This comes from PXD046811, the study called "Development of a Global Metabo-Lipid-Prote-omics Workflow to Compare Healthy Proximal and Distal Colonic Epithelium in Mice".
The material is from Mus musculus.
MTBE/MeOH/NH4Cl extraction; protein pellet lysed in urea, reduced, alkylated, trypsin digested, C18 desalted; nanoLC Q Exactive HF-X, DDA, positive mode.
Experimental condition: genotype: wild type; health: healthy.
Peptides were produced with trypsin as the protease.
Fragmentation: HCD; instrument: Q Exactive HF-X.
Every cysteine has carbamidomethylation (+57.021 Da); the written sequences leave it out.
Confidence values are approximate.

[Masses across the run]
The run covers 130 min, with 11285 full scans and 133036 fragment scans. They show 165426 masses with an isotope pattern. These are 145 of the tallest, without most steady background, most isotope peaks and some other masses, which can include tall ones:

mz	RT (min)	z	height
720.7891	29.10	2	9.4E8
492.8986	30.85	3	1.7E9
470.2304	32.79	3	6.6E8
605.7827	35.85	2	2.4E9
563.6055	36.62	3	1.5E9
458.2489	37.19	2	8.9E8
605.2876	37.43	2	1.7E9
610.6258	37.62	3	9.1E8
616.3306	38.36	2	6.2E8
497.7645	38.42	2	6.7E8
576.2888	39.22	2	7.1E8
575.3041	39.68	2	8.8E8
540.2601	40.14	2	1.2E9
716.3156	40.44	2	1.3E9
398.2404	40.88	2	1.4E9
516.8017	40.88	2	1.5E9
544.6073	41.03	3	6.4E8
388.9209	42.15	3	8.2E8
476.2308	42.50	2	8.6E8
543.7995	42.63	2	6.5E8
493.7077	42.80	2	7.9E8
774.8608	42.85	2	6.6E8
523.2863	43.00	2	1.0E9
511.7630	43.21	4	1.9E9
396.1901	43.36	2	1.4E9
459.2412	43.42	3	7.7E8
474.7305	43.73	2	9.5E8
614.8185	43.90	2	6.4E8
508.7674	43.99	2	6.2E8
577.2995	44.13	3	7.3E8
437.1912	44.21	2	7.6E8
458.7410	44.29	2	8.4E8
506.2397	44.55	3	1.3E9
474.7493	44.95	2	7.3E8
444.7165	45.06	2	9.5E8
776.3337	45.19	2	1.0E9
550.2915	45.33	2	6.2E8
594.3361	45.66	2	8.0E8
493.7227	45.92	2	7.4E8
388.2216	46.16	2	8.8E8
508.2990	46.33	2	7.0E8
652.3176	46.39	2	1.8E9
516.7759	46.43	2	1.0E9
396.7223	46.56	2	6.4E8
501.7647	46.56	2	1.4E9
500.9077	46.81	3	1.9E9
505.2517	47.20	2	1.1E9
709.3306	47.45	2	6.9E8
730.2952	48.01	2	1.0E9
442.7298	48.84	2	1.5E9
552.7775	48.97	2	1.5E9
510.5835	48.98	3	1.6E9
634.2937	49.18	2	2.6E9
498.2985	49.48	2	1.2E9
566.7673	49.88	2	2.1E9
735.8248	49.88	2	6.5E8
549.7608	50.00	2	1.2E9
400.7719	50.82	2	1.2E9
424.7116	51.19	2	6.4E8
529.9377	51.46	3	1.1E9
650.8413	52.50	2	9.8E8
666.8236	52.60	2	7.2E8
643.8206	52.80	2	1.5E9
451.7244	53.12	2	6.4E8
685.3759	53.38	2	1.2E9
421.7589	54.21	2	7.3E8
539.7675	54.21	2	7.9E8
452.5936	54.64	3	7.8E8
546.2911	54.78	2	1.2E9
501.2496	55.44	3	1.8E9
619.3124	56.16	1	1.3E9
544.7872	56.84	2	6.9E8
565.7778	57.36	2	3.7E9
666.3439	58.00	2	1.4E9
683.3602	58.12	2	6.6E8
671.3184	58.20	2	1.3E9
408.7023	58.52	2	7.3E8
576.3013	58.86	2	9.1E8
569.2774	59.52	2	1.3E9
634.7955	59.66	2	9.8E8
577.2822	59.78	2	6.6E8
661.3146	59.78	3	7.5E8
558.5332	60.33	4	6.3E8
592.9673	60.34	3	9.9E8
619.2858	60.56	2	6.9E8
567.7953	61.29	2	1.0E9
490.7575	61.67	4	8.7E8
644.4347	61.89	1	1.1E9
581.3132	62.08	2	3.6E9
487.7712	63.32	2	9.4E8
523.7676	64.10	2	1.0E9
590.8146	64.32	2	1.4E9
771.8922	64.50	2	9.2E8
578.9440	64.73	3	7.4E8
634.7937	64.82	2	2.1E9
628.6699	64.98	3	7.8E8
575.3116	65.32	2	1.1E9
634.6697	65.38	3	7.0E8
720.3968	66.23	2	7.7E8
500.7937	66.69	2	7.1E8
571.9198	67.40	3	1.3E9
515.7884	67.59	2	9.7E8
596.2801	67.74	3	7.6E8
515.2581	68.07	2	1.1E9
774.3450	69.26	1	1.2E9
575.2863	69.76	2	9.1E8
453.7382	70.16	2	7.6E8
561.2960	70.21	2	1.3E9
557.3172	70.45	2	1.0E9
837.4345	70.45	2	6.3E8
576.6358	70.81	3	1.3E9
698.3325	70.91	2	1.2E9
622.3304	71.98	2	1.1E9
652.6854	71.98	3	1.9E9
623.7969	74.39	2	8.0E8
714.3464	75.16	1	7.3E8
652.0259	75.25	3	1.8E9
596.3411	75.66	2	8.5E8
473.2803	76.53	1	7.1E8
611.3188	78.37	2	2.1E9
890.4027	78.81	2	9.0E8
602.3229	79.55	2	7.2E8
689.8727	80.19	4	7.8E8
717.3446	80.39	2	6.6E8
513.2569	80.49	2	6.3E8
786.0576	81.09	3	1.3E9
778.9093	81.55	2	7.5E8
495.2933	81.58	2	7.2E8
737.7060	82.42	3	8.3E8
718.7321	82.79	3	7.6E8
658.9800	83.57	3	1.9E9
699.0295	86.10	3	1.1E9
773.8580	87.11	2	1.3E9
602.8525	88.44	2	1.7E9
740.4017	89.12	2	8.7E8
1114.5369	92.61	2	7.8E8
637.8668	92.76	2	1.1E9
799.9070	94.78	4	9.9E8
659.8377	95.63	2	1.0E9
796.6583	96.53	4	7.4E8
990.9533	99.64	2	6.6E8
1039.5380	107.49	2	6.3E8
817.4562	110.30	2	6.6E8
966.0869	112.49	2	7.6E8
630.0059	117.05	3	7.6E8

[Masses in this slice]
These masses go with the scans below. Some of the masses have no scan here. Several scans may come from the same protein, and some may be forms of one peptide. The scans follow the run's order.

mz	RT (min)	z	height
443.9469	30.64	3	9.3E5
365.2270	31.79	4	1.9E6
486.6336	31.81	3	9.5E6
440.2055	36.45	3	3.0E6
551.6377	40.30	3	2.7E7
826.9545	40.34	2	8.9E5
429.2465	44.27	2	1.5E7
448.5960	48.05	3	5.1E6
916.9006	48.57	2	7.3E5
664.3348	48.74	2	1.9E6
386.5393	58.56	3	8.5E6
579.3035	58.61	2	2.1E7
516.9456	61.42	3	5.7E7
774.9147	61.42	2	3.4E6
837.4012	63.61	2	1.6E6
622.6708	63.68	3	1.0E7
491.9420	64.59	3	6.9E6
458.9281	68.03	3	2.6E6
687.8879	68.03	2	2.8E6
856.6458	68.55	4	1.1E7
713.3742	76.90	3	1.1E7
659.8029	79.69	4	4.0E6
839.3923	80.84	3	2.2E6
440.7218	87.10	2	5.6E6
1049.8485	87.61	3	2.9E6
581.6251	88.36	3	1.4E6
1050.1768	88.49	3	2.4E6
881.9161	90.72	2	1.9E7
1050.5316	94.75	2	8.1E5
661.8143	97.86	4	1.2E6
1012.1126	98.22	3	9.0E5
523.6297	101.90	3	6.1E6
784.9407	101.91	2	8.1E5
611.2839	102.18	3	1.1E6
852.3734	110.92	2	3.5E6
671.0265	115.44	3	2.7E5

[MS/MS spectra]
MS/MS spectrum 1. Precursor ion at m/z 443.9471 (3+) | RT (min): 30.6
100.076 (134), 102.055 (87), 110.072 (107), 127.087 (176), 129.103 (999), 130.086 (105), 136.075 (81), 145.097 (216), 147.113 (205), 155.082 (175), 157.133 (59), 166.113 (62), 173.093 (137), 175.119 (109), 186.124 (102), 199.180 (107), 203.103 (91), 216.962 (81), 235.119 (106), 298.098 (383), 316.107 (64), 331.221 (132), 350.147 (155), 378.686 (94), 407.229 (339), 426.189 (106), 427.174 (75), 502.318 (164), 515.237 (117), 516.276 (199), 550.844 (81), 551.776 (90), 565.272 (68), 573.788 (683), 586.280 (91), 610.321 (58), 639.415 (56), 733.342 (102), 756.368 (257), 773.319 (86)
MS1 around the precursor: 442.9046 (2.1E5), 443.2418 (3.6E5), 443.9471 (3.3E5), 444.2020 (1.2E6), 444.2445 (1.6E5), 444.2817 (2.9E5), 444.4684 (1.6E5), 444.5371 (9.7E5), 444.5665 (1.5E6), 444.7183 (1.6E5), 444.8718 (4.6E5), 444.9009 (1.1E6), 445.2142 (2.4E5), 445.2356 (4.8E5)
Labelled peaks: 147.113: y(1), 639.415: y(6), 502.318: y(10) 2+, 550.844: y(11) 2+, 129.103: y(1)-H2O, 130.086: y(1)-NH3, 407.229: b(4)-NH3
Proposed peptide: KTPPPVAPKPAVK (moderate)
From: Synaptopodin-2 (Synpo2, Q91YE8), if the peptide is right

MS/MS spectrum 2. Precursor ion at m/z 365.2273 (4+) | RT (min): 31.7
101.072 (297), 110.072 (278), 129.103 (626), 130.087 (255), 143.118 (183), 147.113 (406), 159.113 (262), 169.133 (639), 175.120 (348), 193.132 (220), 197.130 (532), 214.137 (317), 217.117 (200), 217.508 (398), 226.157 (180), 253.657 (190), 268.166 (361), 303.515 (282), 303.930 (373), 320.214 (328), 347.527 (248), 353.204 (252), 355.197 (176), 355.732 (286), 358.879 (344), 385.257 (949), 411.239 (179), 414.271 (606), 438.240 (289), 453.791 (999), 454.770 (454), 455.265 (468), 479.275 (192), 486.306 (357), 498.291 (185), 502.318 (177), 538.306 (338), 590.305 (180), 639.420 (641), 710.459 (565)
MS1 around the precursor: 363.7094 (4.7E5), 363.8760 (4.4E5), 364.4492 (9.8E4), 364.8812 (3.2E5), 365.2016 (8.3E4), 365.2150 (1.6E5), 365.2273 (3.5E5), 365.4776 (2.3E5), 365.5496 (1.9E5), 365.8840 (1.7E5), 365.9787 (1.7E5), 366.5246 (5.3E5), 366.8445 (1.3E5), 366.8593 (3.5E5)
Labelled peaks: 147.113: y(1), 159.113: y(3) 2+, 414.271: y(4), 639.420: y(6), 320.214: y(6) 2+, 710.459: y(7), 355.732: y(7) 2+, 453.791: y(9) 2+, 502.318: y(10) 2+, 455.265: b(4), 129.103: y(1)-H2O, 130.087: y(1)-NH3, 438.240: b(4)-NH3, 101.072: a(1), 268.166: int(PVA)
Proposed peptide: QKTPPPVAPKPAVK (very strong)
From: Synaptopodin-2 (Synpo2, Q91YE8)

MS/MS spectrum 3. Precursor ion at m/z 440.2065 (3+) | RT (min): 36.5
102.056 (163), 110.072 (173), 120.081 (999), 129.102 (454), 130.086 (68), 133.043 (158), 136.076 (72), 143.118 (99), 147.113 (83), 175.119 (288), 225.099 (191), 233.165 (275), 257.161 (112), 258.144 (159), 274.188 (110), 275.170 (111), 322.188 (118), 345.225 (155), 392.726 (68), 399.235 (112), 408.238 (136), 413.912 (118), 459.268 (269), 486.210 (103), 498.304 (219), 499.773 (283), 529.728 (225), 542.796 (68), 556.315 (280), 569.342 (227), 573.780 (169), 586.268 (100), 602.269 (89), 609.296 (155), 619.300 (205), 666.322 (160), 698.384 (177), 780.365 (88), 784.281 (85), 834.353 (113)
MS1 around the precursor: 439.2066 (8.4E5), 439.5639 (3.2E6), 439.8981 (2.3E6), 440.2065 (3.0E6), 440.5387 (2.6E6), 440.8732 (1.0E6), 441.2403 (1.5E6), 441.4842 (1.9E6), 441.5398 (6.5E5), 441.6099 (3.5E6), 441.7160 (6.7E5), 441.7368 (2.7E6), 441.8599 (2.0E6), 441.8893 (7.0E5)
Labelled peaks: 147.113: y(1), 275.170: y(2), 834.353: y(6), 486.210: y(7) 2+, 529.728: y(8) 2+, 586.268: y(9) 2+, 129.102: y(1)-H2O, 130.086: y(1)-NH3, 257.161: y(2)-H2O, 258.144: y(2)-NH3, 233.165: a(2), 110.072: imm. H, 120.081: imm. F, 133.043: imm. C(cam)
Proposed peptide: FLSHFCHDQK (very strong)
From: Probable leucine--tRNA ligase, mitochondrial (Lars2, Q8VDC0)
Another precursor seems to contribute: ERIVAECNAVR (3+, m/z 439.56): 175.119: y(1), 274.188: y(2), 345.225: y(3), 399.235: b(3), 459.268: y(4), 498.304: b(4), 569.342: b(5), 619.300: y(5), 698.384: b(6)

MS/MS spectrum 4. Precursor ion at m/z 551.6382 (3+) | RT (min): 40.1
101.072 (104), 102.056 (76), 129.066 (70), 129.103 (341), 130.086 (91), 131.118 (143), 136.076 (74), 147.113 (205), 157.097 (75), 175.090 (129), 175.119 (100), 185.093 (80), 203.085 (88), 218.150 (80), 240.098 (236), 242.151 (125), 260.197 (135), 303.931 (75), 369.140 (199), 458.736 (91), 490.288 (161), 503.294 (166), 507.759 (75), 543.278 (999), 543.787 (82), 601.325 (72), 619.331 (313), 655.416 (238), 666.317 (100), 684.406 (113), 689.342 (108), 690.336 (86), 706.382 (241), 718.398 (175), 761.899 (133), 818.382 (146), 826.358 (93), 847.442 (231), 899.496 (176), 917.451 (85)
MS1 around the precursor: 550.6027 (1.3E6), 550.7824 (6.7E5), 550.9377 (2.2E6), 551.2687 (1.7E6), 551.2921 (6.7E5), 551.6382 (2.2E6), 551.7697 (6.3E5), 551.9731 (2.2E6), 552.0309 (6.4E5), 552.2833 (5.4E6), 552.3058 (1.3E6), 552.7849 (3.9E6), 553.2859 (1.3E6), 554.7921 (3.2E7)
Labelled peaks: 147.113: y(1), 218.150: y(2), 655.416: y(6), 706.382: y(13) 2+, 242.151: b(2), 129.103: y(1)-H2O, 130.086: y(1)-NH3, 761.899: y(14)-NH3 2+, 101.072: imm. Q, 102.056: imm. E
Proposed peptide: LQGGKEEQQPLQVAK (strong)
From: Synaptopodin-2 (Synpo2, Q91YE8)
Another precursor seems to contribute: QQEVETELK (2+, m/z 552.28): 260.197: y(2), 490.288: y(4), 619.331: y(5), 718.398: y(6), 847.442: y(7)

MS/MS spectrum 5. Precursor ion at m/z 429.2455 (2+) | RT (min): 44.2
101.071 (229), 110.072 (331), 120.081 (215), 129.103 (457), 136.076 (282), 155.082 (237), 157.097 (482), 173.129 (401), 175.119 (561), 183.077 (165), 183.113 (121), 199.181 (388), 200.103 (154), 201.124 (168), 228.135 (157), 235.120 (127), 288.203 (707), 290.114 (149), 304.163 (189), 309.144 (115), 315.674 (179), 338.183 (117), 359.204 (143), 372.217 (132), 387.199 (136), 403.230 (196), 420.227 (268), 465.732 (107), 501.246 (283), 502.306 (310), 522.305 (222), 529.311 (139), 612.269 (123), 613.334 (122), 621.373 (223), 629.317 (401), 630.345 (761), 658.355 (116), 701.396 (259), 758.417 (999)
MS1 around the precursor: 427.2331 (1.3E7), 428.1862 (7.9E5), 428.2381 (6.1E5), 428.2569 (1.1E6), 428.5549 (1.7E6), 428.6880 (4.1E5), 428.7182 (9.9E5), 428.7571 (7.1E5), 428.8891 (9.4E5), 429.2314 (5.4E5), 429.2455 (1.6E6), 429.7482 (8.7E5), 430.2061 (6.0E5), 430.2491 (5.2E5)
Labelled peaks: 175.119: y(1), 288.203: y(2), 403.230: y(3), 701.396: y(6), 758.417: y(7), 157.097: b(2), 228.135: b(3), 613.334: y(5)-NH3, 338.183: b(4)-H2O, 129.103: a(2), 200.103: int(AQ), 101.071: imm. Q
Proposed peptide: VGAQVDLR (very strong)
From: Caspase-1 (Casp1, P29452)

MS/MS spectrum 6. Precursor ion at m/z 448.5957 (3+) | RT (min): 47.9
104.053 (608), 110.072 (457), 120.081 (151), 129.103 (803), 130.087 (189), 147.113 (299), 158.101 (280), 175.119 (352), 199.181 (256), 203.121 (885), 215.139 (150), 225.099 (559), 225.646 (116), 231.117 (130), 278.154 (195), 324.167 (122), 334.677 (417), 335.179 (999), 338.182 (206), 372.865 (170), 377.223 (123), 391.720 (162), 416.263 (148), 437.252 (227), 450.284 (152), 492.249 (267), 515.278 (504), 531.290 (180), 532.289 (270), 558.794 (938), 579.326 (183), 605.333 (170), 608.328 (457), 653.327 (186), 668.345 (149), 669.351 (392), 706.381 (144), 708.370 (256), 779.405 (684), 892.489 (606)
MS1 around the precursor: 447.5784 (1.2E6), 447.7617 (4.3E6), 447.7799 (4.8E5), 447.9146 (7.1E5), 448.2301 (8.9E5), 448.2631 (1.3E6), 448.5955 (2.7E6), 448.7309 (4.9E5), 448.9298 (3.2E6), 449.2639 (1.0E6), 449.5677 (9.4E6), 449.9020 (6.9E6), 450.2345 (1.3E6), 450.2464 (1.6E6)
Labelled peaks: 147.113: y(1), 278.154: y(2), 377.223: y(3), 492.249: y(4), 605.333: y(5), 706.381: y(6), 129.103: y(1)-H2O, 130.087: y(1)-NH3, 104.053: imm. M
Proposed peptide: GKKPLNTLDVMK (strong)
From: Synaptopodin-2 (Synpo2, Q91YE8)

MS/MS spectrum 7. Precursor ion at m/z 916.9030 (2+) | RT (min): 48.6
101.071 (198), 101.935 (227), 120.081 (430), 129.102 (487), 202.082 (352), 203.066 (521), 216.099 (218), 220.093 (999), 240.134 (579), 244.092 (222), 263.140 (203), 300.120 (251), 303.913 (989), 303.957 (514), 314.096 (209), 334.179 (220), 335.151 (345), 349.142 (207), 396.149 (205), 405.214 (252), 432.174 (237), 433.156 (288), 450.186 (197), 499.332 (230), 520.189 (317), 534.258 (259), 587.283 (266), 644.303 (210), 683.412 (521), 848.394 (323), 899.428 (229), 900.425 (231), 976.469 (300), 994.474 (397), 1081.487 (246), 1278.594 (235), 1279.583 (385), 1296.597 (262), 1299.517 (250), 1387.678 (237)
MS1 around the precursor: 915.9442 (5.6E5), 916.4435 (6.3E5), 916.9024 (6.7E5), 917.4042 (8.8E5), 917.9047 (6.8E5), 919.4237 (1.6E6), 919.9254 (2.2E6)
Labelled peaks: 220.093: y(2), 349.142: y(3), 450.186: y(4), 405.214: b(3), 534.258: b(4), 994.474: b(9), 1081.487: b(10), 1296.597: b(12), 202.082: y(2)-H2O, 203.066: y(2)-NH3, 432.174: y(4)-H2O, 433.156: y(4)-NH3, 520.189: y(5)-NH3, 240.134: b(2)-H2O, 587.283: b(5)-H2O, 644.303: b(6)-H2O, 848.394: b(8)-H2O, 976.469: b(9)-H2O, 1278.594: b(12)-H2O, 1279.583: b(12)-NH3, 216.099: int(QS), 244.092: int(EN), 101.071: imm. Q, 120.081: imm. F
Proposed peptide: EKFEAGGFQSSQSTENS (very strong)
From: Cytochrome c oxidase assembly factor 6 homolog (Coa6, Q8BGD8)

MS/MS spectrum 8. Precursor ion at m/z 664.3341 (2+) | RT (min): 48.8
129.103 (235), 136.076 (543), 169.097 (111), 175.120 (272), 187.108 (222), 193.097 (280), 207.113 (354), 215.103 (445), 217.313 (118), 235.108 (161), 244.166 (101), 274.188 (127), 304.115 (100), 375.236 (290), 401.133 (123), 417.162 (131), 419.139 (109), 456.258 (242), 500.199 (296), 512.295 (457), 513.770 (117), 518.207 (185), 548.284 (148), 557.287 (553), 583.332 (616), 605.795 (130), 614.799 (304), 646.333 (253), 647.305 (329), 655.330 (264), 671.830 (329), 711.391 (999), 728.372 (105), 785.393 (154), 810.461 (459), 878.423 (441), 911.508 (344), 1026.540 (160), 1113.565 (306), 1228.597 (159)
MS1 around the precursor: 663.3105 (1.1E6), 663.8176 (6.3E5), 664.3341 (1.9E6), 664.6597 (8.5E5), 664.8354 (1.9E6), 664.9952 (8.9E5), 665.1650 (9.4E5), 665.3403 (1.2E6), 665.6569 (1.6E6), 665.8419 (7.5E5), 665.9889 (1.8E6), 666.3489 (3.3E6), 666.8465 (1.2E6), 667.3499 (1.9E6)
Labelled peaks: 175.120: y(1), 274.188: y(2), 375.236: y(3), 512.295: y(4), 583.332: y(5), 711.391: y(6), 810.461: y(7), 911.508: y(8), 456.258: y(8) 2+, 1026.540: y(9), 513.770: y(9) 2+, 1113.565: y(10), 557.287: y(10) 2+, 1228.597: y(11), 614.799: y(11) 2+, 215.103: b(2), 417.162: b(4), 518.207: b(5), 548.284: y(10)-H2O 2+, 605.795: y(11)-H2O 2+, 500.199: b(5)-H2O, 187.108: a(2), 655.330: precursor-H2O 2+, 304.115: int(SDT), 419.139: int(DSDT)
Proposed peptide: VDSDTVQAHTVR (very strong)
From: Synaptopodin-2 (Synpo2, Q91YE8)

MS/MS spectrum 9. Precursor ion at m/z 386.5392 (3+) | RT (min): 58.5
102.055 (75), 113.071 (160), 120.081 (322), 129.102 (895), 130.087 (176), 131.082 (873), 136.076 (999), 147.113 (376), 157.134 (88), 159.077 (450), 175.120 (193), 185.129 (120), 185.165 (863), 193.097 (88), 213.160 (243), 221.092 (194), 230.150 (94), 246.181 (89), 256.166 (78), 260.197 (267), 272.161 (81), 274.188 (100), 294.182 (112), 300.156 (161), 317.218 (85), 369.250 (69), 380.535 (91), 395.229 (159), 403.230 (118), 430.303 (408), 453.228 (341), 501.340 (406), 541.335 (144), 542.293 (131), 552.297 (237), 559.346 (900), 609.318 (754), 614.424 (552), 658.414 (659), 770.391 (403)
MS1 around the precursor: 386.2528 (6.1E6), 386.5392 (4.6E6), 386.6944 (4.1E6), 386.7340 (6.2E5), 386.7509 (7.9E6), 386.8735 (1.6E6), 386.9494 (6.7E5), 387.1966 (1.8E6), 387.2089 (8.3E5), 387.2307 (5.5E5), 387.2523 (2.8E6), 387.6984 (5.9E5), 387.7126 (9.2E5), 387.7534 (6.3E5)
Labelled peaks: 147.113: y(1), 294.182: y(2), 395.229: y(3), 542.293: y(4), 770.391: y(6), 159.077: b(2), 129.102: y(1)-H2O, 130.087: y(1)-NH3, 131.082: a(2), 380.535: precursor-H2O 3+, 120.081: imm. F
Proposed peptide: GTTKPMFTFK (very strong)
From: Synaptopodin-2 (Synpo2, Q91YE8)

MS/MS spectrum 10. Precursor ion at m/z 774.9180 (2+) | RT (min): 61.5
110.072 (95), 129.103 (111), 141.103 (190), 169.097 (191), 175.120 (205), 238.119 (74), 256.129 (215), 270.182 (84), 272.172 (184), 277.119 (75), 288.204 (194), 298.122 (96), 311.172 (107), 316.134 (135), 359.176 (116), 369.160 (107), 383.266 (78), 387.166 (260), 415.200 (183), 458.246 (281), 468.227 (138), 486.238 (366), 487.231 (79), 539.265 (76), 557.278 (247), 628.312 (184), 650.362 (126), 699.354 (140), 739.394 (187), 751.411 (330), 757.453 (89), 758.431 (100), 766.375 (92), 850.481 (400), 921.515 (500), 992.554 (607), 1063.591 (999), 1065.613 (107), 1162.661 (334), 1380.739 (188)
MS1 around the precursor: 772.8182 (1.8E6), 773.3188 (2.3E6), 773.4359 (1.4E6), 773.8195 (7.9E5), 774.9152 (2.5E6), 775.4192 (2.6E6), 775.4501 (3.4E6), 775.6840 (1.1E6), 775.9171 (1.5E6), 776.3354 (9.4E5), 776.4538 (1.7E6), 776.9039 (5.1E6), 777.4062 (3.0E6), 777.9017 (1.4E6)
Labelled peaks: 175.120: y(1), 272.172: y(2), 650.362: y(5), 751.411: y(6), 850.481: y(7), 921.515: y(8), 992.554: y(9), 1063.591: y(10), 1162.661: y(11), 1380.739: y(13), 739.394: y(14) 2+, 169.097: b(2), 256.129: b(3), 387.166: b(4), 486.238: b(5), 557.278: b(6), 628.312: b(7), 699.354: b(8), 238.119: b(3)-H2O, 369.160: b(4)-H2O, 468.227: b(5)-H2O, 539.265: b(6)-H2O, 141.103: a(2), 359.176: a(4), 458.246: a(5), 298.122: int(PSM-H2O), 316.134: int(PSM), 415.200: int(PSMV)
Proposed peptide: APSMVAAAVTYSKPR (very strong)
From: ATP synthase F(0) complex subunit g, mitochondrial (Atp5mg, Q9CPQ8)

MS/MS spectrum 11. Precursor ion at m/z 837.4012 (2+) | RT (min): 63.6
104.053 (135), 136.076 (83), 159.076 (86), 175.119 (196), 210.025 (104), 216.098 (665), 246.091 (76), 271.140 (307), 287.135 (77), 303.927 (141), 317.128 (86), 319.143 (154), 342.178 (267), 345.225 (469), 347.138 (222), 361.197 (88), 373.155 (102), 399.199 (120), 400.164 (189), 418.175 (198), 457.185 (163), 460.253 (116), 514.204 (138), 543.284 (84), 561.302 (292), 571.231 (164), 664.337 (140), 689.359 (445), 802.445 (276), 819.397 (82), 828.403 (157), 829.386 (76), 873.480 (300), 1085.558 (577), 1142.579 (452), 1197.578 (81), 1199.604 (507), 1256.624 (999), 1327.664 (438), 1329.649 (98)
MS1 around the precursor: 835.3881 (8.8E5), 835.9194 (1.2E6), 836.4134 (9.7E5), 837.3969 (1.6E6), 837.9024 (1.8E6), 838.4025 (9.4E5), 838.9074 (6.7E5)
Labelled peaks: 175.119: y(1), 345.225: y(3), 460.253: y(4), 561.302: y(5), 689.359: y(6), 802.445: y(7), 873.480: y(8), 1085.558: y(10), 543.284: y(10) 2+, 1142.579: y(11), 1199.604: y(12), 1256.624: y(13), 1327.664: y(14), 664.337: y(14) 2+, 159.076: b(2), 216.098: b(3), 347.138: b(4), 418.175: b(5), 400.164: b(5)-H2O, 457.185: b(6)-H2O, 514.204: b(7)-H2O, 571.231: b(8)-H2O, 319.143: a(4), 828.403: precursor-H2O 2+, 246.091: int(GGM), 317.128: int(GGMA), 104.053: imm. M
Proposed peptide: TGGMAGGGPDALQTDGLR (very strong)
From: Synaptopodin-2 (Synpo2, Q91YE8)

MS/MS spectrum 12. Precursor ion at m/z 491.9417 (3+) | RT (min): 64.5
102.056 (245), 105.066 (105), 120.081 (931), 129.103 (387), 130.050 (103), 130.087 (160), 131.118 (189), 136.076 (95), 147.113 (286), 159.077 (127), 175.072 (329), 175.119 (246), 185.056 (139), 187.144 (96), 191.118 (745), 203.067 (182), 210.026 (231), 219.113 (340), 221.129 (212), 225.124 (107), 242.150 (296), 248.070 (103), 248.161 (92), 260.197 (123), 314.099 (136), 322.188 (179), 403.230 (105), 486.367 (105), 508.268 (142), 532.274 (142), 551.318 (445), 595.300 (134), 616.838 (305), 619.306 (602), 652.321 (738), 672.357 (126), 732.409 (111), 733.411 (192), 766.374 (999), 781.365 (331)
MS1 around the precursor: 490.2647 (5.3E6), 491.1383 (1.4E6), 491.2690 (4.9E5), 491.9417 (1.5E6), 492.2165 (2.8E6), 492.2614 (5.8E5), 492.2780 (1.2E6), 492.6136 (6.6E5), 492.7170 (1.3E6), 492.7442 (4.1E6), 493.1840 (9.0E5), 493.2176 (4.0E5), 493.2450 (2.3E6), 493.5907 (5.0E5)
Labelled peaks: 147.113: y(1), 248.161: y(2), 551.318: y(10) 2+, 616.838: y(11) 2+, 242.150: b(2), 129.103: y(1)-H2O, 130.087: y(1)-NH3, 672.357: y(12)-NH3 2+, 225.124: b(2)-NH3
Proposed peptide: LQMPTADRVTLTK (strong)
From: Caspase-1 (Casp1, P29452)
Another precursor seems to contribute: DSEGSWFR (2+, m/z 492.22): 175.119: y(1), 203.067: b(2), 322.188: y(2), 508.268: y(3), 595.300: y(4), 652.321: y(5), 781.365: y(6)

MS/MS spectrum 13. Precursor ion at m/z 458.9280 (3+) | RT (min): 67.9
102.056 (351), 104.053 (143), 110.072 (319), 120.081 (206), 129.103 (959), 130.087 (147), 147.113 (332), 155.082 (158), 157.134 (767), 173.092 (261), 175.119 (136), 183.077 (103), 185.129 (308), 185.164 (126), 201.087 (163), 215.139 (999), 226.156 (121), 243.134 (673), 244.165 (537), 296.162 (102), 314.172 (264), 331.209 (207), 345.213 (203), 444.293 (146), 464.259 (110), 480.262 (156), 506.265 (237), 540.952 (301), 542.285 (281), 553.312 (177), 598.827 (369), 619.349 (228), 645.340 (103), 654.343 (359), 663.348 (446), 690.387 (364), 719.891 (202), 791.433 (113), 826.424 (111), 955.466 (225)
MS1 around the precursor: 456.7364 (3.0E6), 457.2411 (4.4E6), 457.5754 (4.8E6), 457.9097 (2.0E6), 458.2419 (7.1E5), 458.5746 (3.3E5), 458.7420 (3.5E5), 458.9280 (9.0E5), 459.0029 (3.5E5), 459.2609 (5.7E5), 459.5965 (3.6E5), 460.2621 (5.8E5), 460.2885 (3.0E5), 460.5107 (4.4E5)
Labelled peaks: 147.113: y(1), 506.265: y(4), 619.349: y(5), 690.387: y(6), 791.433: y(7), 129.103: y(1)-H2O, 130.087: y(1)-NH3, 102.056: imm. E, 104.053: imm. M
Proposed peptide: VKENLTALEMVK (strong)
From: Caspase-1 (Casp1, P29452)

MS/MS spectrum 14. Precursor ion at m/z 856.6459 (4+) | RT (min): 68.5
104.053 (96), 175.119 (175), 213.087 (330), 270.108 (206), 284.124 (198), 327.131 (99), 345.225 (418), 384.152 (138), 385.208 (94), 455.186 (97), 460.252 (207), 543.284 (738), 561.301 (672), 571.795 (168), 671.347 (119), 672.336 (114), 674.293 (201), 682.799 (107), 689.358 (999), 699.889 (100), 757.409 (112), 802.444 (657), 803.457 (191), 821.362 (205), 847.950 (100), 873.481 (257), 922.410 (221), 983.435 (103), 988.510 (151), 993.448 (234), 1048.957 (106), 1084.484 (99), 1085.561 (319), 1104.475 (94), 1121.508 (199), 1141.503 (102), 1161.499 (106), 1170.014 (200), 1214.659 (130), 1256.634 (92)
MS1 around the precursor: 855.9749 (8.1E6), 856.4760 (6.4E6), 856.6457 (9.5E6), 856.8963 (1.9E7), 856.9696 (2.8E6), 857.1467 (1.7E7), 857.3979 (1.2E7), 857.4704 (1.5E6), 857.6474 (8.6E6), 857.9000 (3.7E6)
Compared with scan 11, the neutral mass is about 1749.77 Da heavier. Shared peaks include that scan's y(4), y(5), y(6), y(7), y(8), y(10), y(10) 2+ and y(13).
Labelled peaks: 175.119: y(1), 345.225: y(3), 460.252: y(4), 561.301: y(5), 689.358: y(6), 802.444: y(7), 873.481: y(8), 988.510: y(9), 1085.561: y(10), 543.284: y(10) 2+, 571.795: y(11) 2+, 1256.634: y(13), 674.293: b(5), 821.362: b(6), 922.410: b(7), 993.448: b(8), 1121.508: b(9), 682.799: b(11) 2+, 983.435: b(17) 2+, 1048.957: b(18) 2+, 1084.484: b(19) 2+, 1141.503: b(21) 2+, 1170.014: b(22) 2+, 671.347: y(6)-H2O, 672.336: y(6)-NH3, 1104.475: b(9)-NH3, 1161.499: b(22)-NH3 2+, 213.087: int(PD), 270.108: int(GPD), 284.124: int(PDA), 327.131: int(GGPD), 104.053: imm. M
Proposed peptide: ERMEQFTAQNEEEKTGGMAGGGPDALQTDGLR (very strong)
From: Synaptopodin-2 (Synpo2, Q91YE8)

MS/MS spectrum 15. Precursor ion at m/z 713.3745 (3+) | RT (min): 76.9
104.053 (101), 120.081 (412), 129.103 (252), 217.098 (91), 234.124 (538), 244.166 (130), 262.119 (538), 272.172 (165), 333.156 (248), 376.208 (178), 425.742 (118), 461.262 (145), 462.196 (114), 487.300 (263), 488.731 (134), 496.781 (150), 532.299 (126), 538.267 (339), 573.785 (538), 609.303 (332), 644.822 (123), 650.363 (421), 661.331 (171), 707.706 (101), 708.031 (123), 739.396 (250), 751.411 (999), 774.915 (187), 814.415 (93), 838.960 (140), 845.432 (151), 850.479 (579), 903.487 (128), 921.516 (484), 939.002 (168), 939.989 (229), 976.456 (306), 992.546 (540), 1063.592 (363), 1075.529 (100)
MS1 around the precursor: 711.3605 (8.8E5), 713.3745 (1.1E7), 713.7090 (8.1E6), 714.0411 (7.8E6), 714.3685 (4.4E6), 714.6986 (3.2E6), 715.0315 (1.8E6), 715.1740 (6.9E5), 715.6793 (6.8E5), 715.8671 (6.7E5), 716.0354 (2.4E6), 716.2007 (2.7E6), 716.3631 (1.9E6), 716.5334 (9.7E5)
Relative to scan 10, the neutral mass is about 589.28 Da heavier. Shared peaks include that scan's y(2), y(5), y(6), y(7), y(8), y(9), y(10) and y(14) 2+. Shifted by that mass: that scan's b(4) to 976.456 (b(9) here), b(5) to 1075.529 (b(10) here).
Labelled peaks: 272.172: y(2), 487.300: y(4), 650.363: y(5), 751.411: y(6), 376.208: y(6) 2+, 850.479: y(7), 425.742: y(7) 2+, 921.516: y(8), 461.262: y(8) 2+, 992.546: y(9), 496.781: y(9) 2+, 1063.592: y(10), 532.299: y(10) 2+, 739.396: y(14) 2+, 774.915: y(15) 2+, 838.960: y(16) 2+, 903.487: y(17) 2+, 939.002: y(18) 2+, 262.119: b(2), 333.156: b(3), 462.196: b(4), 661.331: b(6), 976.456: b(9), 488.731: b(9) 2+, 1075.529: b(10), 538.267: b(10) 2+, 573.785: b(11) 2+, 609.303: b(12) 2+, 644.822: b(13) 2+, 234.124: a(2), 707.706: precursor-NH3 3+, 104.053: imm. M, 120.081: imm. F
Proposed peptide: NFAEKAPSMVAAAVTYSKPR (very strong)
From: ATP synthase F(0) complex subunit g, mitochondrial (Atp5mg, Q9CPQ8)

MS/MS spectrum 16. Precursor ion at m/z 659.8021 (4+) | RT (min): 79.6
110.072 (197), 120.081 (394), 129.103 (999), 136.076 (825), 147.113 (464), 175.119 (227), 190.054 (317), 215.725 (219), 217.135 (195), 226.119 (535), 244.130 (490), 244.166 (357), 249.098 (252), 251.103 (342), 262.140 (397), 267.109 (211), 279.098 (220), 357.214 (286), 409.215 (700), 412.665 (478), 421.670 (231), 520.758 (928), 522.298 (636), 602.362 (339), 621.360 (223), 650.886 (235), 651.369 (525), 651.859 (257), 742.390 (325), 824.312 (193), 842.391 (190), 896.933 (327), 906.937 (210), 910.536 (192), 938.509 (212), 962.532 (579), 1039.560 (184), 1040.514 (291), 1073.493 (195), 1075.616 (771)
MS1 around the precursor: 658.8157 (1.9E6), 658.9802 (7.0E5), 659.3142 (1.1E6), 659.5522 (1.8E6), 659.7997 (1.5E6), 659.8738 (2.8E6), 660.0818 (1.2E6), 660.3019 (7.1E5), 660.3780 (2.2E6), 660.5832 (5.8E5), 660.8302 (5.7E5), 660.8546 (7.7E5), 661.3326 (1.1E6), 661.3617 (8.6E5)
Labelled peaks: nothing assigned
Proposed peptide: not identified
Several fragments fit a peptide of similar m/z: DKLNNLVLFDK (2+, m/z 659.87): 147.113: y(1), 244.130: b(2), 262.140: y(2), 357.214: b(3), 621.360: y(5), 910.536: b(8), 962.532: y(8), 1075.616: y(9)

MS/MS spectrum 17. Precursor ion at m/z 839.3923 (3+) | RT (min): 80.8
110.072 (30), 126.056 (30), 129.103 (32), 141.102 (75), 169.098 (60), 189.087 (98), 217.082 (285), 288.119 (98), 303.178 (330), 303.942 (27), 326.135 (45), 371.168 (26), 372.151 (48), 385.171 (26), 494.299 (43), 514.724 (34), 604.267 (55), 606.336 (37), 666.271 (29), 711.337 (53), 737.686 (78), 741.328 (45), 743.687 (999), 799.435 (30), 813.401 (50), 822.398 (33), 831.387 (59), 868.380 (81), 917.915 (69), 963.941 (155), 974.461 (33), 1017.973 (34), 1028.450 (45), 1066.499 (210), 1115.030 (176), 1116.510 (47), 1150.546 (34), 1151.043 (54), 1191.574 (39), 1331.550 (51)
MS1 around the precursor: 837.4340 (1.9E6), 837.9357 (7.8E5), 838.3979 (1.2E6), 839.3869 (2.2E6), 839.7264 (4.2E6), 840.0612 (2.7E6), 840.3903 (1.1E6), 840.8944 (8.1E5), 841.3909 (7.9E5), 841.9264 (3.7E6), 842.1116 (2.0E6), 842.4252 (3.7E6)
Labelled peaks: 303.178: y(2), 604.267: y(5), 741.328: y(6), 371.168: y(6) 2+, 514.724: y(9) 2+, 1331.550: y(12), 666.271: y(12) 2+, 868.380: y(16) 2+, 917.915: y(17) 2+, 974.461: y(18) 2+, 1017.973: y(19) 2+, 1066.499: y(20) 2+, 1115.030: y(21) 2+, 743.687: y(21) 3+, 1150.546: y(22) 2+, 217.082: b(2), 288.119: b(3), 385.171: b(4), 189.087: a(2), 141.102: int(AP-CO), 169.098: int(AP), 494.299: int(PPSLV), 110.072: imm. H, 1151.043: y(22) 2+ iso1
Proposed peptide: SEAPPSLVSFAVSSEGTEHGEDQR (very strong)
From: Synaptopodin-2 (Synpo2, Q91YE8)

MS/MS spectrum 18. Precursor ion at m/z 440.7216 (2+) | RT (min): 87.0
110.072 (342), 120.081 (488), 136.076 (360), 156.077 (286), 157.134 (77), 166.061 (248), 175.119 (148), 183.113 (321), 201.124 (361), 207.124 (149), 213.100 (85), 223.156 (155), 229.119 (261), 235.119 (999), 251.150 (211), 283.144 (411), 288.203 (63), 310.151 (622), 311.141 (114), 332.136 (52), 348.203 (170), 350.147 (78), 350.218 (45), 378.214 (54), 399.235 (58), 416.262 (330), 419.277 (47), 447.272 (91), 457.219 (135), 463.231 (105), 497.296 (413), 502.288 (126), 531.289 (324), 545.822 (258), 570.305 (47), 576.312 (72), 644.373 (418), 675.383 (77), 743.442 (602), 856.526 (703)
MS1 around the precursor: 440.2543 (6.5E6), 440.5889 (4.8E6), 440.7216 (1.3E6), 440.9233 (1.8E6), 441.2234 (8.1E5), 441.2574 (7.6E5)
Labelled peaks: 156.077: y(1), 213.100: y(2), 310.151: y(3), 457.219: y(4), 570.305: y(5), 311.141: b(2), 283.144: a(2), 110.072: imm. H, 120.081: imm. F, 136.076: imm. Y
Proposed peptide: FYLFPGH (very strong)
From: Caspase-1 (Casp1, P29452)
Another precursor seems to contribute: LDPHLVLDQLR (3+, m/z 440.26): 175.119: y(1), 229.119: b(2), 288.203: y(2), 416.262: y(3), 463.231: b(4), 531.289: y(4), 576.312: b(5), 644.373: y(5), 675.383: b(6), 743.442: y(6), 856.526: y(7)

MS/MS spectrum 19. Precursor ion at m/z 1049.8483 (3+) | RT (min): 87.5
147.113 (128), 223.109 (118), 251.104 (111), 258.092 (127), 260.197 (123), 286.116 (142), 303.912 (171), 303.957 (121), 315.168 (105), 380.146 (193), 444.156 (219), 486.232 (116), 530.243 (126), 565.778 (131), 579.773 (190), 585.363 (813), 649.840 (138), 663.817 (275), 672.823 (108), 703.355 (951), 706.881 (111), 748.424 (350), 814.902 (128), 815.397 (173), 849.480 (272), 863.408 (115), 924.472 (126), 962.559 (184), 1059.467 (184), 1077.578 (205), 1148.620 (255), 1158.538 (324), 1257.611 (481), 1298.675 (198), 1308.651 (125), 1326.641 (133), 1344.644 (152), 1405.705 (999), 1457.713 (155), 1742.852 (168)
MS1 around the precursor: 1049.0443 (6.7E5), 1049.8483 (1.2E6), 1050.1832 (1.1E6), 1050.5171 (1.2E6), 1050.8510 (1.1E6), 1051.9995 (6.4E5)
Labelled peaks: 147.113: y(1), 260.197: y(2), 585.363: y(5), 748.424: y(6), 849.480: y(7), 962.559: y(8), 1077.578: y(9), 1148.620: y(10), 1308.651: y(11), 1405.705: y(12), 703.355: y(12) 2+, 315.168: b(7) 2+, 815.397: b(9), 1059.467: b(11), 530.243: b(11) 2+, 1158.538: b(12), 579.773: b(12) 2+, 1257.611: b(13), 1344.644: b(14), 672.823: b(14) 2+, 1457.713: b(15), 814.902: b(17) 2+, 1742.852: b(18), 1326.641: b(14)-H2O, 663.817: b(14)-H2O 2+, 863.408: b(18)-NH3 2+, 258.092: int(PC), 286.116: int(NGN), 444.156: int(PCAD)
Proposed peptide: ASGSGLREGDEVVSINGNPCADLTYPEVIK (very strong)
From: Synaptopodin-2 (Synpo2, Q91YE8)

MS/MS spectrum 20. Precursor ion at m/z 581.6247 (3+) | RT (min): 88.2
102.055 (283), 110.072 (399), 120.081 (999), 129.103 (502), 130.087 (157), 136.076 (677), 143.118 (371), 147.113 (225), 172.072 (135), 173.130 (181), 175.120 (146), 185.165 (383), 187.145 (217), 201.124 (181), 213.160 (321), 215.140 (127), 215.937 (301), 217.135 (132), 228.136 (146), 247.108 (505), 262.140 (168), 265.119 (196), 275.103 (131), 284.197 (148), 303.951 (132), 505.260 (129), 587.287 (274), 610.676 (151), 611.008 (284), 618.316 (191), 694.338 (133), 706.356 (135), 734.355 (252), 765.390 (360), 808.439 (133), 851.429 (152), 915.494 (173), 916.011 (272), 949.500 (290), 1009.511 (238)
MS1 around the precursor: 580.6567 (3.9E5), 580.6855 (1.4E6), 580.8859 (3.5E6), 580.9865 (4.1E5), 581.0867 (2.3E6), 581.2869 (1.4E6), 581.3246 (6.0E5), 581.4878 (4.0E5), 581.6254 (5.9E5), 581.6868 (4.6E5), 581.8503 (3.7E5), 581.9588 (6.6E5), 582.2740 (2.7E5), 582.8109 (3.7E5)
Labelled peaks: 175.120: y(1), 618.316: y(6), 765.390: y(7), 1009.511: y(9), 505.260: y(9) 2+, 587.287: b(5), 734.355: b(6), 120.081: imm. F
Proposed peptide: RQSNTFPFFSDGLAR (strong)
From: TBC1 domain family member 2A (Tbc1d2, B1AVH7)

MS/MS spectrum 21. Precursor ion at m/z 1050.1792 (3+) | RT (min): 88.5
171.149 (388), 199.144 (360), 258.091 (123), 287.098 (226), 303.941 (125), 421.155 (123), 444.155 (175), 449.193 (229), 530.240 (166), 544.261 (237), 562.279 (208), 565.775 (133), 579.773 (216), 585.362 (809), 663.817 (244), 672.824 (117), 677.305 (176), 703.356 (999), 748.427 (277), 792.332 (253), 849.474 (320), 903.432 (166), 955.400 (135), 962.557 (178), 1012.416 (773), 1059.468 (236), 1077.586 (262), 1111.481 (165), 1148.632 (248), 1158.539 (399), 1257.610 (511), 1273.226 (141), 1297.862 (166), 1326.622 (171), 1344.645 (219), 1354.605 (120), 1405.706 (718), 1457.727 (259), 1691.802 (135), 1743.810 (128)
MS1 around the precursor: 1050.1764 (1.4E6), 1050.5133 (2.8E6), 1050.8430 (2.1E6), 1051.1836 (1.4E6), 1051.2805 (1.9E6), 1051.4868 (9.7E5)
Compared with scan 19, the neutral mass is about 0.99 Da heavier. Shared peaks include that scan's y(5), y(6), y(7), y(8), y(9), y(10), y(12) and y(12) 2+. Moved by the same mass: that scan's b(18) to 1743.810.
Labelled peaks: 585.362: y(5), 748.427: y(6), 849.474: y(7), 962.557: y(8), 1077.586: y(9), 1148.632: y(10), 1405.706: y(12), 703.356: y(12) 2+, 1691.802: y(15), 1059.468: b(11), 530.240: b(11) 2+, 1158.539: b(12), 579.773: b(12) 2+, 1257.610: b(13), 1344.645: b(14), 672.824: b(14) 2+, 1457.727: b(15), 1743.810: b(18), 1326.622: b(14)-H2O, 663.817: b(14)-H2O 2+, 171.149: int(VV-CO), 199.144: int(VV), 258.091: int(PC), 287.098: int(N(+0.98)GN), 444.155: int(PCAD)
Proposed peptide: ASGSGLREGDEVVSIN(+0.98)GNPCADLTYPEVIK (weak); else ASGSGLREGDEVVSINGN(+0.98)PCADLTYPEVIK (very weak)
The doubt is over which residue is modified.
From: Synaptopodin-2 (Synpo2, Q91YE8)

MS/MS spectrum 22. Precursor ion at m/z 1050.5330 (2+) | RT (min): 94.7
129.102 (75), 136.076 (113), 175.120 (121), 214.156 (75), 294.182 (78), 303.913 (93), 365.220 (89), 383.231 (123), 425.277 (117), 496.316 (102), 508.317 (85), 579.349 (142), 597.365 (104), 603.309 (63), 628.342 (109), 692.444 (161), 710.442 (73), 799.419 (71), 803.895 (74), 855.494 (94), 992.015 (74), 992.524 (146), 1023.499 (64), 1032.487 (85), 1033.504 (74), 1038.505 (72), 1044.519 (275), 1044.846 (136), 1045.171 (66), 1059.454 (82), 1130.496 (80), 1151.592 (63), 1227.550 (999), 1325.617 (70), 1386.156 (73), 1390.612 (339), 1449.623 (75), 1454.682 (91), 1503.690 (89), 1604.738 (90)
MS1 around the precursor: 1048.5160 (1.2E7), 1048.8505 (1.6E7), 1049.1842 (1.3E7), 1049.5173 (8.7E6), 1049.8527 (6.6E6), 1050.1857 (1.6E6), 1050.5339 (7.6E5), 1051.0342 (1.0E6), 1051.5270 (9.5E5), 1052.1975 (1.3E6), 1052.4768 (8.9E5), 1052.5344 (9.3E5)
Labelled peaks: 175.120: y(1), 603.309: y(5), 1059.454: y(9), 1130.496: y(10), 1227.550: y(11), 1390.612: y(12), 1503.690: y(13), 1604.738: y(14), 383.231: b(4), 496.316: b(5), 597.365: b(6), 710.442: b(7), 365.220: b(4)-H2O, 579.349: b(6)-H2O, 692.444: b(7)-H2O, 855.494: b(8)-H2O, 425.277: int(PTLL), 136.076: imm. Y
Proposed peptide: APTLLTLYPAPDEDEAVER (very strong)
From: Dedicator of cytokinesis protein 6 (Dock6, Q8VDR9)

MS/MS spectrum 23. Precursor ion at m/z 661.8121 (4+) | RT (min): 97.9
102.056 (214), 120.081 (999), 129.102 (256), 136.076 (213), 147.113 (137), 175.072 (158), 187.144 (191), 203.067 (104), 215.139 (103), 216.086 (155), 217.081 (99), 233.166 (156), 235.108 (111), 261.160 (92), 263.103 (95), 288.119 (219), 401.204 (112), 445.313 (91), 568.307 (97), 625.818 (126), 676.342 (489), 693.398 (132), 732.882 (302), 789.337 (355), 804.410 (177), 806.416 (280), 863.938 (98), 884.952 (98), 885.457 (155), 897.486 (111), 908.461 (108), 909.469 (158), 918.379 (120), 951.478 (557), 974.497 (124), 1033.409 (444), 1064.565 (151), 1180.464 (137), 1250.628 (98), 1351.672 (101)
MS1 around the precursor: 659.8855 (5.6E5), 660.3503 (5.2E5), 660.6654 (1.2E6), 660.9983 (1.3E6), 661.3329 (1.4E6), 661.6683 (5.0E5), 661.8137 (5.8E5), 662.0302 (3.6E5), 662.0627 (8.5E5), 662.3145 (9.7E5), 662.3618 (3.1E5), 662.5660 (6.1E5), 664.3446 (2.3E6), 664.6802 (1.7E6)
Labelled peaks: 147.113: y(1), 445.313: y(4), 804.410: y(7), 951.478: y(8), 1064.565: y(9), 568.307: y(10) 2+, 1250.628: y(11), 625.818: y(11) 2+, 1351.672: y(12), 676.342: y(12) 2+, 732.882: y(13) 2+, 806.416: y(14) 2+, 863.938: y(15) 2+, 203.067: b(2), 789.337: b(7), 918.379: b(8), 1033.409: b(9), 129.102: y(1)-H2O, 175.072: a(2), 187.144: int(LT-CO), 215.139: int(LT), 217.081: int(SE), 233.166: int(FL-CO), 235.108: int(DF-CO), 261.160: int(FL), 263.103: int(DF), 288.119: int(TDA), 401.204: int(LTDA), 102.056: imm. E, 120.081: imm. F
Proposed peptide: DSVRDSEEDFLTDAIFEDDGIKK (very strong)
From: Caspase-1 (Casp1, P29452)

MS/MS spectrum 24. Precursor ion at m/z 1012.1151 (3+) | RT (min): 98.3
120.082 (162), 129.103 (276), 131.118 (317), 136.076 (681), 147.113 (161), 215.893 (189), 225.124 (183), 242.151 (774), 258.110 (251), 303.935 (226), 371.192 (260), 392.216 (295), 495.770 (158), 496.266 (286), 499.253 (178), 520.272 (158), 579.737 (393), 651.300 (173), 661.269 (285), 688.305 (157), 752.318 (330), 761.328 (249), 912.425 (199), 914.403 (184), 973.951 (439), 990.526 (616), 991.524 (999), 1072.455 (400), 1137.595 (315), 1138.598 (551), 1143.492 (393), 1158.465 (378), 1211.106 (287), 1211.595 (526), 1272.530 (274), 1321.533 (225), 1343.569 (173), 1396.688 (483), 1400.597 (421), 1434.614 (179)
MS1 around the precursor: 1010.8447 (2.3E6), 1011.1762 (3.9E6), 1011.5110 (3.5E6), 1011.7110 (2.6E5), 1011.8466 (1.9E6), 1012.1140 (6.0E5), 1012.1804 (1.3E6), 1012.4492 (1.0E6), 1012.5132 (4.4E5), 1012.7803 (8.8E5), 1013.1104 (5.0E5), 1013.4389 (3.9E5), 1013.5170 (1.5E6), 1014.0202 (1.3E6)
Labelled peaks: 147.113: y(1), 392.216: y(4), 520.272: y(5), 912.425: y(8), 1072.455: y(9), 1143.492: y(10), 1272.530: y(11), 1343.569: y(12), 1400.597: y(13), 688.305: b(8), 914.403: b(10), 1158.465: b(12), 579.737: b(12) 2+, 1321.533: b(13), 661.269: b(13) 2+, 1434.614: b(14), 761.328: b(15) 2+, 129.103: y(1)-H2O, 752.318: b(15)-H2O 2+, 242.151: int(LGA), 258.110: int(GAE), 371.192: int(LGAE), 120.082: imm. F, 136.076: imm. Y
Proposed peptide: RGTGGDSGPEEDYLSLGAEACNFMQSSAK (very strong)
From: Synaptopodin-2 (Synpo2, Q91YE8)

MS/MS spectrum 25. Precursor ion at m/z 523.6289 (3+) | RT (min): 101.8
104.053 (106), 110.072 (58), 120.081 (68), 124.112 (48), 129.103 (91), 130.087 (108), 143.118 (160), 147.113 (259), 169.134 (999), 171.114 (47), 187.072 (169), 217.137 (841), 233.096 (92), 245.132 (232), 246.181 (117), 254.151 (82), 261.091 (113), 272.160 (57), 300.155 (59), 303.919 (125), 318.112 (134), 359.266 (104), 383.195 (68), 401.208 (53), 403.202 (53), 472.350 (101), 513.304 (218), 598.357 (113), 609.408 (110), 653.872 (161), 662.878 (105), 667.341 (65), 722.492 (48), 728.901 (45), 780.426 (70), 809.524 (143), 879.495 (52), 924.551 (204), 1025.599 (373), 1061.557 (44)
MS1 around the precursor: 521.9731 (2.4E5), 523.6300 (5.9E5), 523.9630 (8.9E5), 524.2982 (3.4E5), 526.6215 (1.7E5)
Labelled peaks: 147.113: y(1), 246.181: y(2), 359.266: y(3), 472.350: y(4), 609.408: y(5), 722.492: y(6), 809.524: y(7), 924.551: y(8), 1025.599: y(9), 513.304: y(9) 2+, 598.357: y(11) 2+, 662.878: y(12) 2+, 245.132: b(2), 129.103: y(1)-H2O, 130.087: y(1)-NH3, 653.872: y(12)-H2O 2+, 217.137: a(2), 143.118: int(GI-CO), 171.114: int(GI), 187.072: int(EG), 233.096: int(ME-CO), 254.151: int(GIT-H2O), 261.091: int(ME), 272.160: int(GIT), 300.155: int(EGI), 318.112: int(MEG), 104.053: imm. M, 110.072: imm. H
Proposed peptide: LMEGITDSLHLLVK (very strong)
From: Synaptopodin-2 (Synpo2, Q91YE8)

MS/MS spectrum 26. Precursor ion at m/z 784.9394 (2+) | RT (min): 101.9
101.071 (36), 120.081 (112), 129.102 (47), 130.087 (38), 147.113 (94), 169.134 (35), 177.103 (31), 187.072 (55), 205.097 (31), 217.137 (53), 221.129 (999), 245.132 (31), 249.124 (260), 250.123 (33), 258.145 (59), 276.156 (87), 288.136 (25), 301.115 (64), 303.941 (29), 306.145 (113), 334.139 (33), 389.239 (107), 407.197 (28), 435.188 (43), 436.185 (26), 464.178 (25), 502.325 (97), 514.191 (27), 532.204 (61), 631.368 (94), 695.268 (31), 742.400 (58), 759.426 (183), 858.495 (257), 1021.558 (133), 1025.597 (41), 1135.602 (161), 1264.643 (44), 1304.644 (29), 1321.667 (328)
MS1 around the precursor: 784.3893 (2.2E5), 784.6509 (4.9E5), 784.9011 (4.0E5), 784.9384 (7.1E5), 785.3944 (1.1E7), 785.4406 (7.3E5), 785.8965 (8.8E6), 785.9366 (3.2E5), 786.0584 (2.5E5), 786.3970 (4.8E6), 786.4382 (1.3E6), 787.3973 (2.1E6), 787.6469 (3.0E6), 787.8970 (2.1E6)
The same neutral mass as scan 25, at another charge and at about the same time. The peaks in common include scan 25's b(2), y(1) and y(9).
Labelled peaks: 147.113: y(1), 1025.597: y(9), 245.132: b(2), 129.102: y(1)-H2O, 130.087: y(1)-NH3, 217.137: a(2)
Proposed peptide: LMEGITDSLHLLVK (weak)
From: Synaptopodin-2 (Synpo2, Q91YE8), if the peptide is right
Another precursor seems to contribute: TFGENYVQELLEK (2+, m/z 785.39): 249.124: b(2), 276.156: y(2), 306.145: b(3), 389.239: y(3), 435.188: b(4), 502.325: y(4), 631.368: y(5), 759.426: y(6), 858.495: y(7), 1021.558: y(8), 1135.602: y(9), 1264.643: y(10), 1321.667: y(11)

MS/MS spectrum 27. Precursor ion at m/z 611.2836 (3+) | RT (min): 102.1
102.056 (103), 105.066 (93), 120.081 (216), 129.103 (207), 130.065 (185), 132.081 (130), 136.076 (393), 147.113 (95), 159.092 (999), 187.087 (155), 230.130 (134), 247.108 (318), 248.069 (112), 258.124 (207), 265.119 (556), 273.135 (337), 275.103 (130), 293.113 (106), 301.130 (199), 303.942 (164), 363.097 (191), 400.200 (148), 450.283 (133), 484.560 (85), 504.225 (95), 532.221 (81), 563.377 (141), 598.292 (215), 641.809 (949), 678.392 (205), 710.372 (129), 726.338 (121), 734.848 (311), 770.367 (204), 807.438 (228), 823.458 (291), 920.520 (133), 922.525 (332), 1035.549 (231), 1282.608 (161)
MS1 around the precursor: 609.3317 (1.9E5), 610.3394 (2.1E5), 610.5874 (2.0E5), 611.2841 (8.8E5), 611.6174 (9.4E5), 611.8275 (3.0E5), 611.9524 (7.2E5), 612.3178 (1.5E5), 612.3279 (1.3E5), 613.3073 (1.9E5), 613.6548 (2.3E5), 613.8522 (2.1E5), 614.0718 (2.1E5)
Labelled peaks: 147.113: y(1), 450.283: y(3), 678.392: y(5), 807.438: y(6), 920.520: y(7), 1035.549: y(8), 598.292: y(9) 2+, 1282.608: y(10), 641.809: y(10) 2+, 734.848: y(11) 2+, 770.367: y(12) 2+, 293.113: b(2), 129.103: y(1)-H2O, 726.338: y(11)-NH3 2+, 275.103: b(2)-H2O, 532.221: b(4)-H2O, 102.056: a(1), 265.119: a(2), 230.130: int(AW-CO), 248.069: int(SC), 258.124: int(AW), 363.097: int(SCD), 120.081: imm. F, 136.076: imm. Y, 159.092: imm. W
Proposed peptide: EYAWSCDLEDIFRK (very strong)
From: Caspase-1 (Casp1, P29452)

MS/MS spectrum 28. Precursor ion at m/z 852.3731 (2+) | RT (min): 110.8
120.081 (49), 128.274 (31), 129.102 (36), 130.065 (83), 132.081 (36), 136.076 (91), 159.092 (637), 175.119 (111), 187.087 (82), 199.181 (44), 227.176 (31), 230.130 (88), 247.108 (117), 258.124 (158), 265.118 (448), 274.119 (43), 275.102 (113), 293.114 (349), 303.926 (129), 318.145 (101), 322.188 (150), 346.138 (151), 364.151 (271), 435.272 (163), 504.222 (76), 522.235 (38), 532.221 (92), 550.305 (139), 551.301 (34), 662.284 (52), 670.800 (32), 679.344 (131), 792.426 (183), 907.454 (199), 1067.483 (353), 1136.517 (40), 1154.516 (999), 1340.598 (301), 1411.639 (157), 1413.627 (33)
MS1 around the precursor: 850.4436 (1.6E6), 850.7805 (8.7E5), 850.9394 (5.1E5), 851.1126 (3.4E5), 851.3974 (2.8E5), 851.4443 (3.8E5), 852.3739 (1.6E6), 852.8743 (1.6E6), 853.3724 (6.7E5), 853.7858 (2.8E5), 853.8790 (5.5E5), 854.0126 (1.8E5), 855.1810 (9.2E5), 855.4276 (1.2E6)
Relative to scan 27, this peptide measures about 128.10 Da lighter. Shared peaks include scan 27's b(2). Moved by the same mass: that scan's y(3) to 322.188 (y(2) here), y(5) to 550.305 (y(4) here), y(6) to 679.344 (y(5) here), y(7) to 792.426 (y(6) here), y(8) to 907.454 (y(7) here).
Labelled peaks: 175.119: y(1), 322.188: y(2), 435.272: y(3), 550.305: y(4), 679.344: y(5), 792.426: y(6), 907.454: y(7), 1067.483: y(8), 1154.516: y(9), 1340.598: y(10), 670.800: y(10) 2+, 1411.639: y(11), 293.114: b(2), 364.151: b(3), 662.284: y(10)-NH3 2+, 275.102: b(2)-H2O, 346.138: b(3)-H2O, 532.221: b(4)-H2O, 265.118: a(2), 230.130: int(AW-CO), 258.124: int(AW), 274.119: int(WS), 120.081: imm. F, 136.076: imm. Y, 159.092: imm. W
Proposed peptide: EYAWSCDLEDIFR (very strong)
From: Caspase-1 (Casp1, P29452)

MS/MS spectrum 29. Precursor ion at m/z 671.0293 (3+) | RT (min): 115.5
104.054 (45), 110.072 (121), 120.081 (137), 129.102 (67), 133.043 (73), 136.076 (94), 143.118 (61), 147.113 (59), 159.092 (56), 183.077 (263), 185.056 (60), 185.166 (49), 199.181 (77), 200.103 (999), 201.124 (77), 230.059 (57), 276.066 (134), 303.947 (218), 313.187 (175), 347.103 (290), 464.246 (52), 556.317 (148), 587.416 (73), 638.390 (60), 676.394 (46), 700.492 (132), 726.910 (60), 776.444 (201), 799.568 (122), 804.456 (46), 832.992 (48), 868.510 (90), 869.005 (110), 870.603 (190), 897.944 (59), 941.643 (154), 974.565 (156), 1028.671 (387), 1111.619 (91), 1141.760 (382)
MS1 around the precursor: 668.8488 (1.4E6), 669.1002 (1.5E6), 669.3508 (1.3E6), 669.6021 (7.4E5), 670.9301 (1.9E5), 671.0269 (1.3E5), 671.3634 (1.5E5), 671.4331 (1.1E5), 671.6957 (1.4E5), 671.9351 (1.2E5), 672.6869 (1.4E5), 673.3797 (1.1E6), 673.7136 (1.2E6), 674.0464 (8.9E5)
Labelled peaks: 464.246: y(4), 676.394: y(6), 804.456: y(7), 974.565: y(9), 1111.619: y(10), 556.317: y(10) 2+, 726.910: y(13) 2+, 776.444: y(14) 2+, 832.992: y(15) 2+, 868.510: y(16) 2+, 276.066: b(2), 347.103: b(3), 133.043: a(1), 110.072: imm. H, 869.005: y(16) 2+ iso1
Proposed peptide: CDAIVDLIHGIQIVSTTR (very strong)
From: Nuclear pore membrane glycoprotein 210 (Nup210, Q9QY81)
Another precursor seems to contribute: AQLSAAVLTLLIK (2+, m/z 670.93): 147.113: y(1), 200.103: b(2), 313.187: b(3), 587.416: y(5), 799.568: y(7), 870.603: y(8), 941.643: y(9), 1028.671: y(10), 1141.760: y(11)

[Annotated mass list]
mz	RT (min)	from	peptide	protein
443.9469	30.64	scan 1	KTPPPVAPKPAVK (uncertain)	Synpo2, if the peptide is right
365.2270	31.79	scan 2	QKTPPPVAPKPAVK	Synpo2
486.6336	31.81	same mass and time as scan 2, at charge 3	QKTPPPVAPKPAVK	Synpo2
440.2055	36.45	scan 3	FLSHFCHDQK	Lars2
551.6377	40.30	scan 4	LQGGKEEQQPLQVAK	Synpo2
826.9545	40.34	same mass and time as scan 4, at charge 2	LQGGKEEQQPLQVAK	Synpo2
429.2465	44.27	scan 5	VGAQVDLR	Casp1
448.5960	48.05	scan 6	GKKPLNTLDVMK	Synpo2
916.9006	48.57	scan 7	EKFEAGGFQSSQSTENS	Coa6
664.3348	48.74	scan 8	VDSDTVQAHTVR	Synpo2
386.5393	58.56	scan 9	GTTKPMFTFK	Synpo2
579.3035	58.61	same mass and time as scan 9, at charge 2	GTTKPMFTFK	Synpo2
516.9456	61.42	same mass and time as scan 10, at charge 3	APSMVAAAVTYSKPR	Atp5mg
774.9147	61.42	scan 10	APSMVAAAVTYSKPR	Atp5mg
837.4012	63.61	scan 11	TGGMAGGGPDALQTDGLR	Synpo2
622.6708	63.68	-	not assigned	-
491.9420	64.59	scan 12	LQMPTADRVTLTK	Casp1
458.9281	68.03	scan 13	VKENLTALEMVK	Casp1
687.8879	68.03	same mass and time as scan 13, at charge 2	VKENLTALEMVK	Casp1
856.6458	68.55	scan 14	ERMEQFTAQNEEEKTGGMAGGGPDALQTDGLR	Synpo2
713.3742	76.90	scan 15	NFAEKAPSMVAAAVTYSKPR	Atp5mg
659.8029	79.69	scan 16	not assigned	-
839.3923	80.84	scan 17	SEAPPSLVSFAVSSEGTEHGEDQR	Synpo2
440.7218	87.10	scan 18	FYLFPGH	Casp1
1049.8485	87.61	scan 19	ASGSGLREGDEVVSINGNPCADLTYPEVIK	Synpo2
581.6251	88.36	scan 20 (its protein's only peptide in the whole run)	RQSNTFPFFSDGLAR	Tbc1d2 (rests on one peptide)
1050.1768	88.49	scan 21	ASGSGLREGDEVVSIN(+0.98)GNPCADLTYPEVIK (site uncertain)	Synpo2
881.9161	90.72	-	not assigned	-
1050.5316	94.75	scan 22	APTLLTLYPAPDEDEAVER	Dock6
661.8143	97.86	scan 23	DSVRDSEEDFLTDAIFEDDGIKK	Casp1
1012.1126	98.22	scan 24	RGTGGDSGPEEDYLSLGAEACNFMQSSAK	Synpo2
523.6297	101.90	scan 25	LMEGITDSLHLLVK	Synpo2
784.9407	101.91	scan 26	LMEGITDSLHLLVK (uncertain)	Synpo2, if the peptide is right
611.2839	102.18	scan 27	EYAWSCDLEDIFRK	Casp1
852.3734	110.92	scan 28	EYAWSCDLEDIFR	Casp1
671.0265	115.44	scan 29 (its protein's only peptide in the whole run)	CDAIVDLIHGIQIVSTTR	Nup210 (rests on one peptide)

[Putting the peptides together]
- Scans 2, 4, 6, 8, 9, 11, 14, 17, 19, 21, 24 and 25: 11 peptides of Synaptopodin-2 (Synpo2, Q91YE8). These scans cover residues 21-35, 42-85, 307-330, 493-524, 683-692, 713-755, 881-892 and 948-959 of its 1087 residues. Scans 1 and 26 may belong here too.
- Scans 5, 12, 13, 18, 23, 27 and 28: 7 peptides of Caspase-1 (Casp1, P29452). These scans cover residues 179-186, 201-212, 296-318, 357-370, 382-394 and 396-402 of its 402 residues.
- Scans 10 and 15: 2 peptides of ATP synthase F(0) complex subunit g, mitochondrial (Atp5mg, Q9CPQ8). These scans cover residues 7-26 of its 103 residues.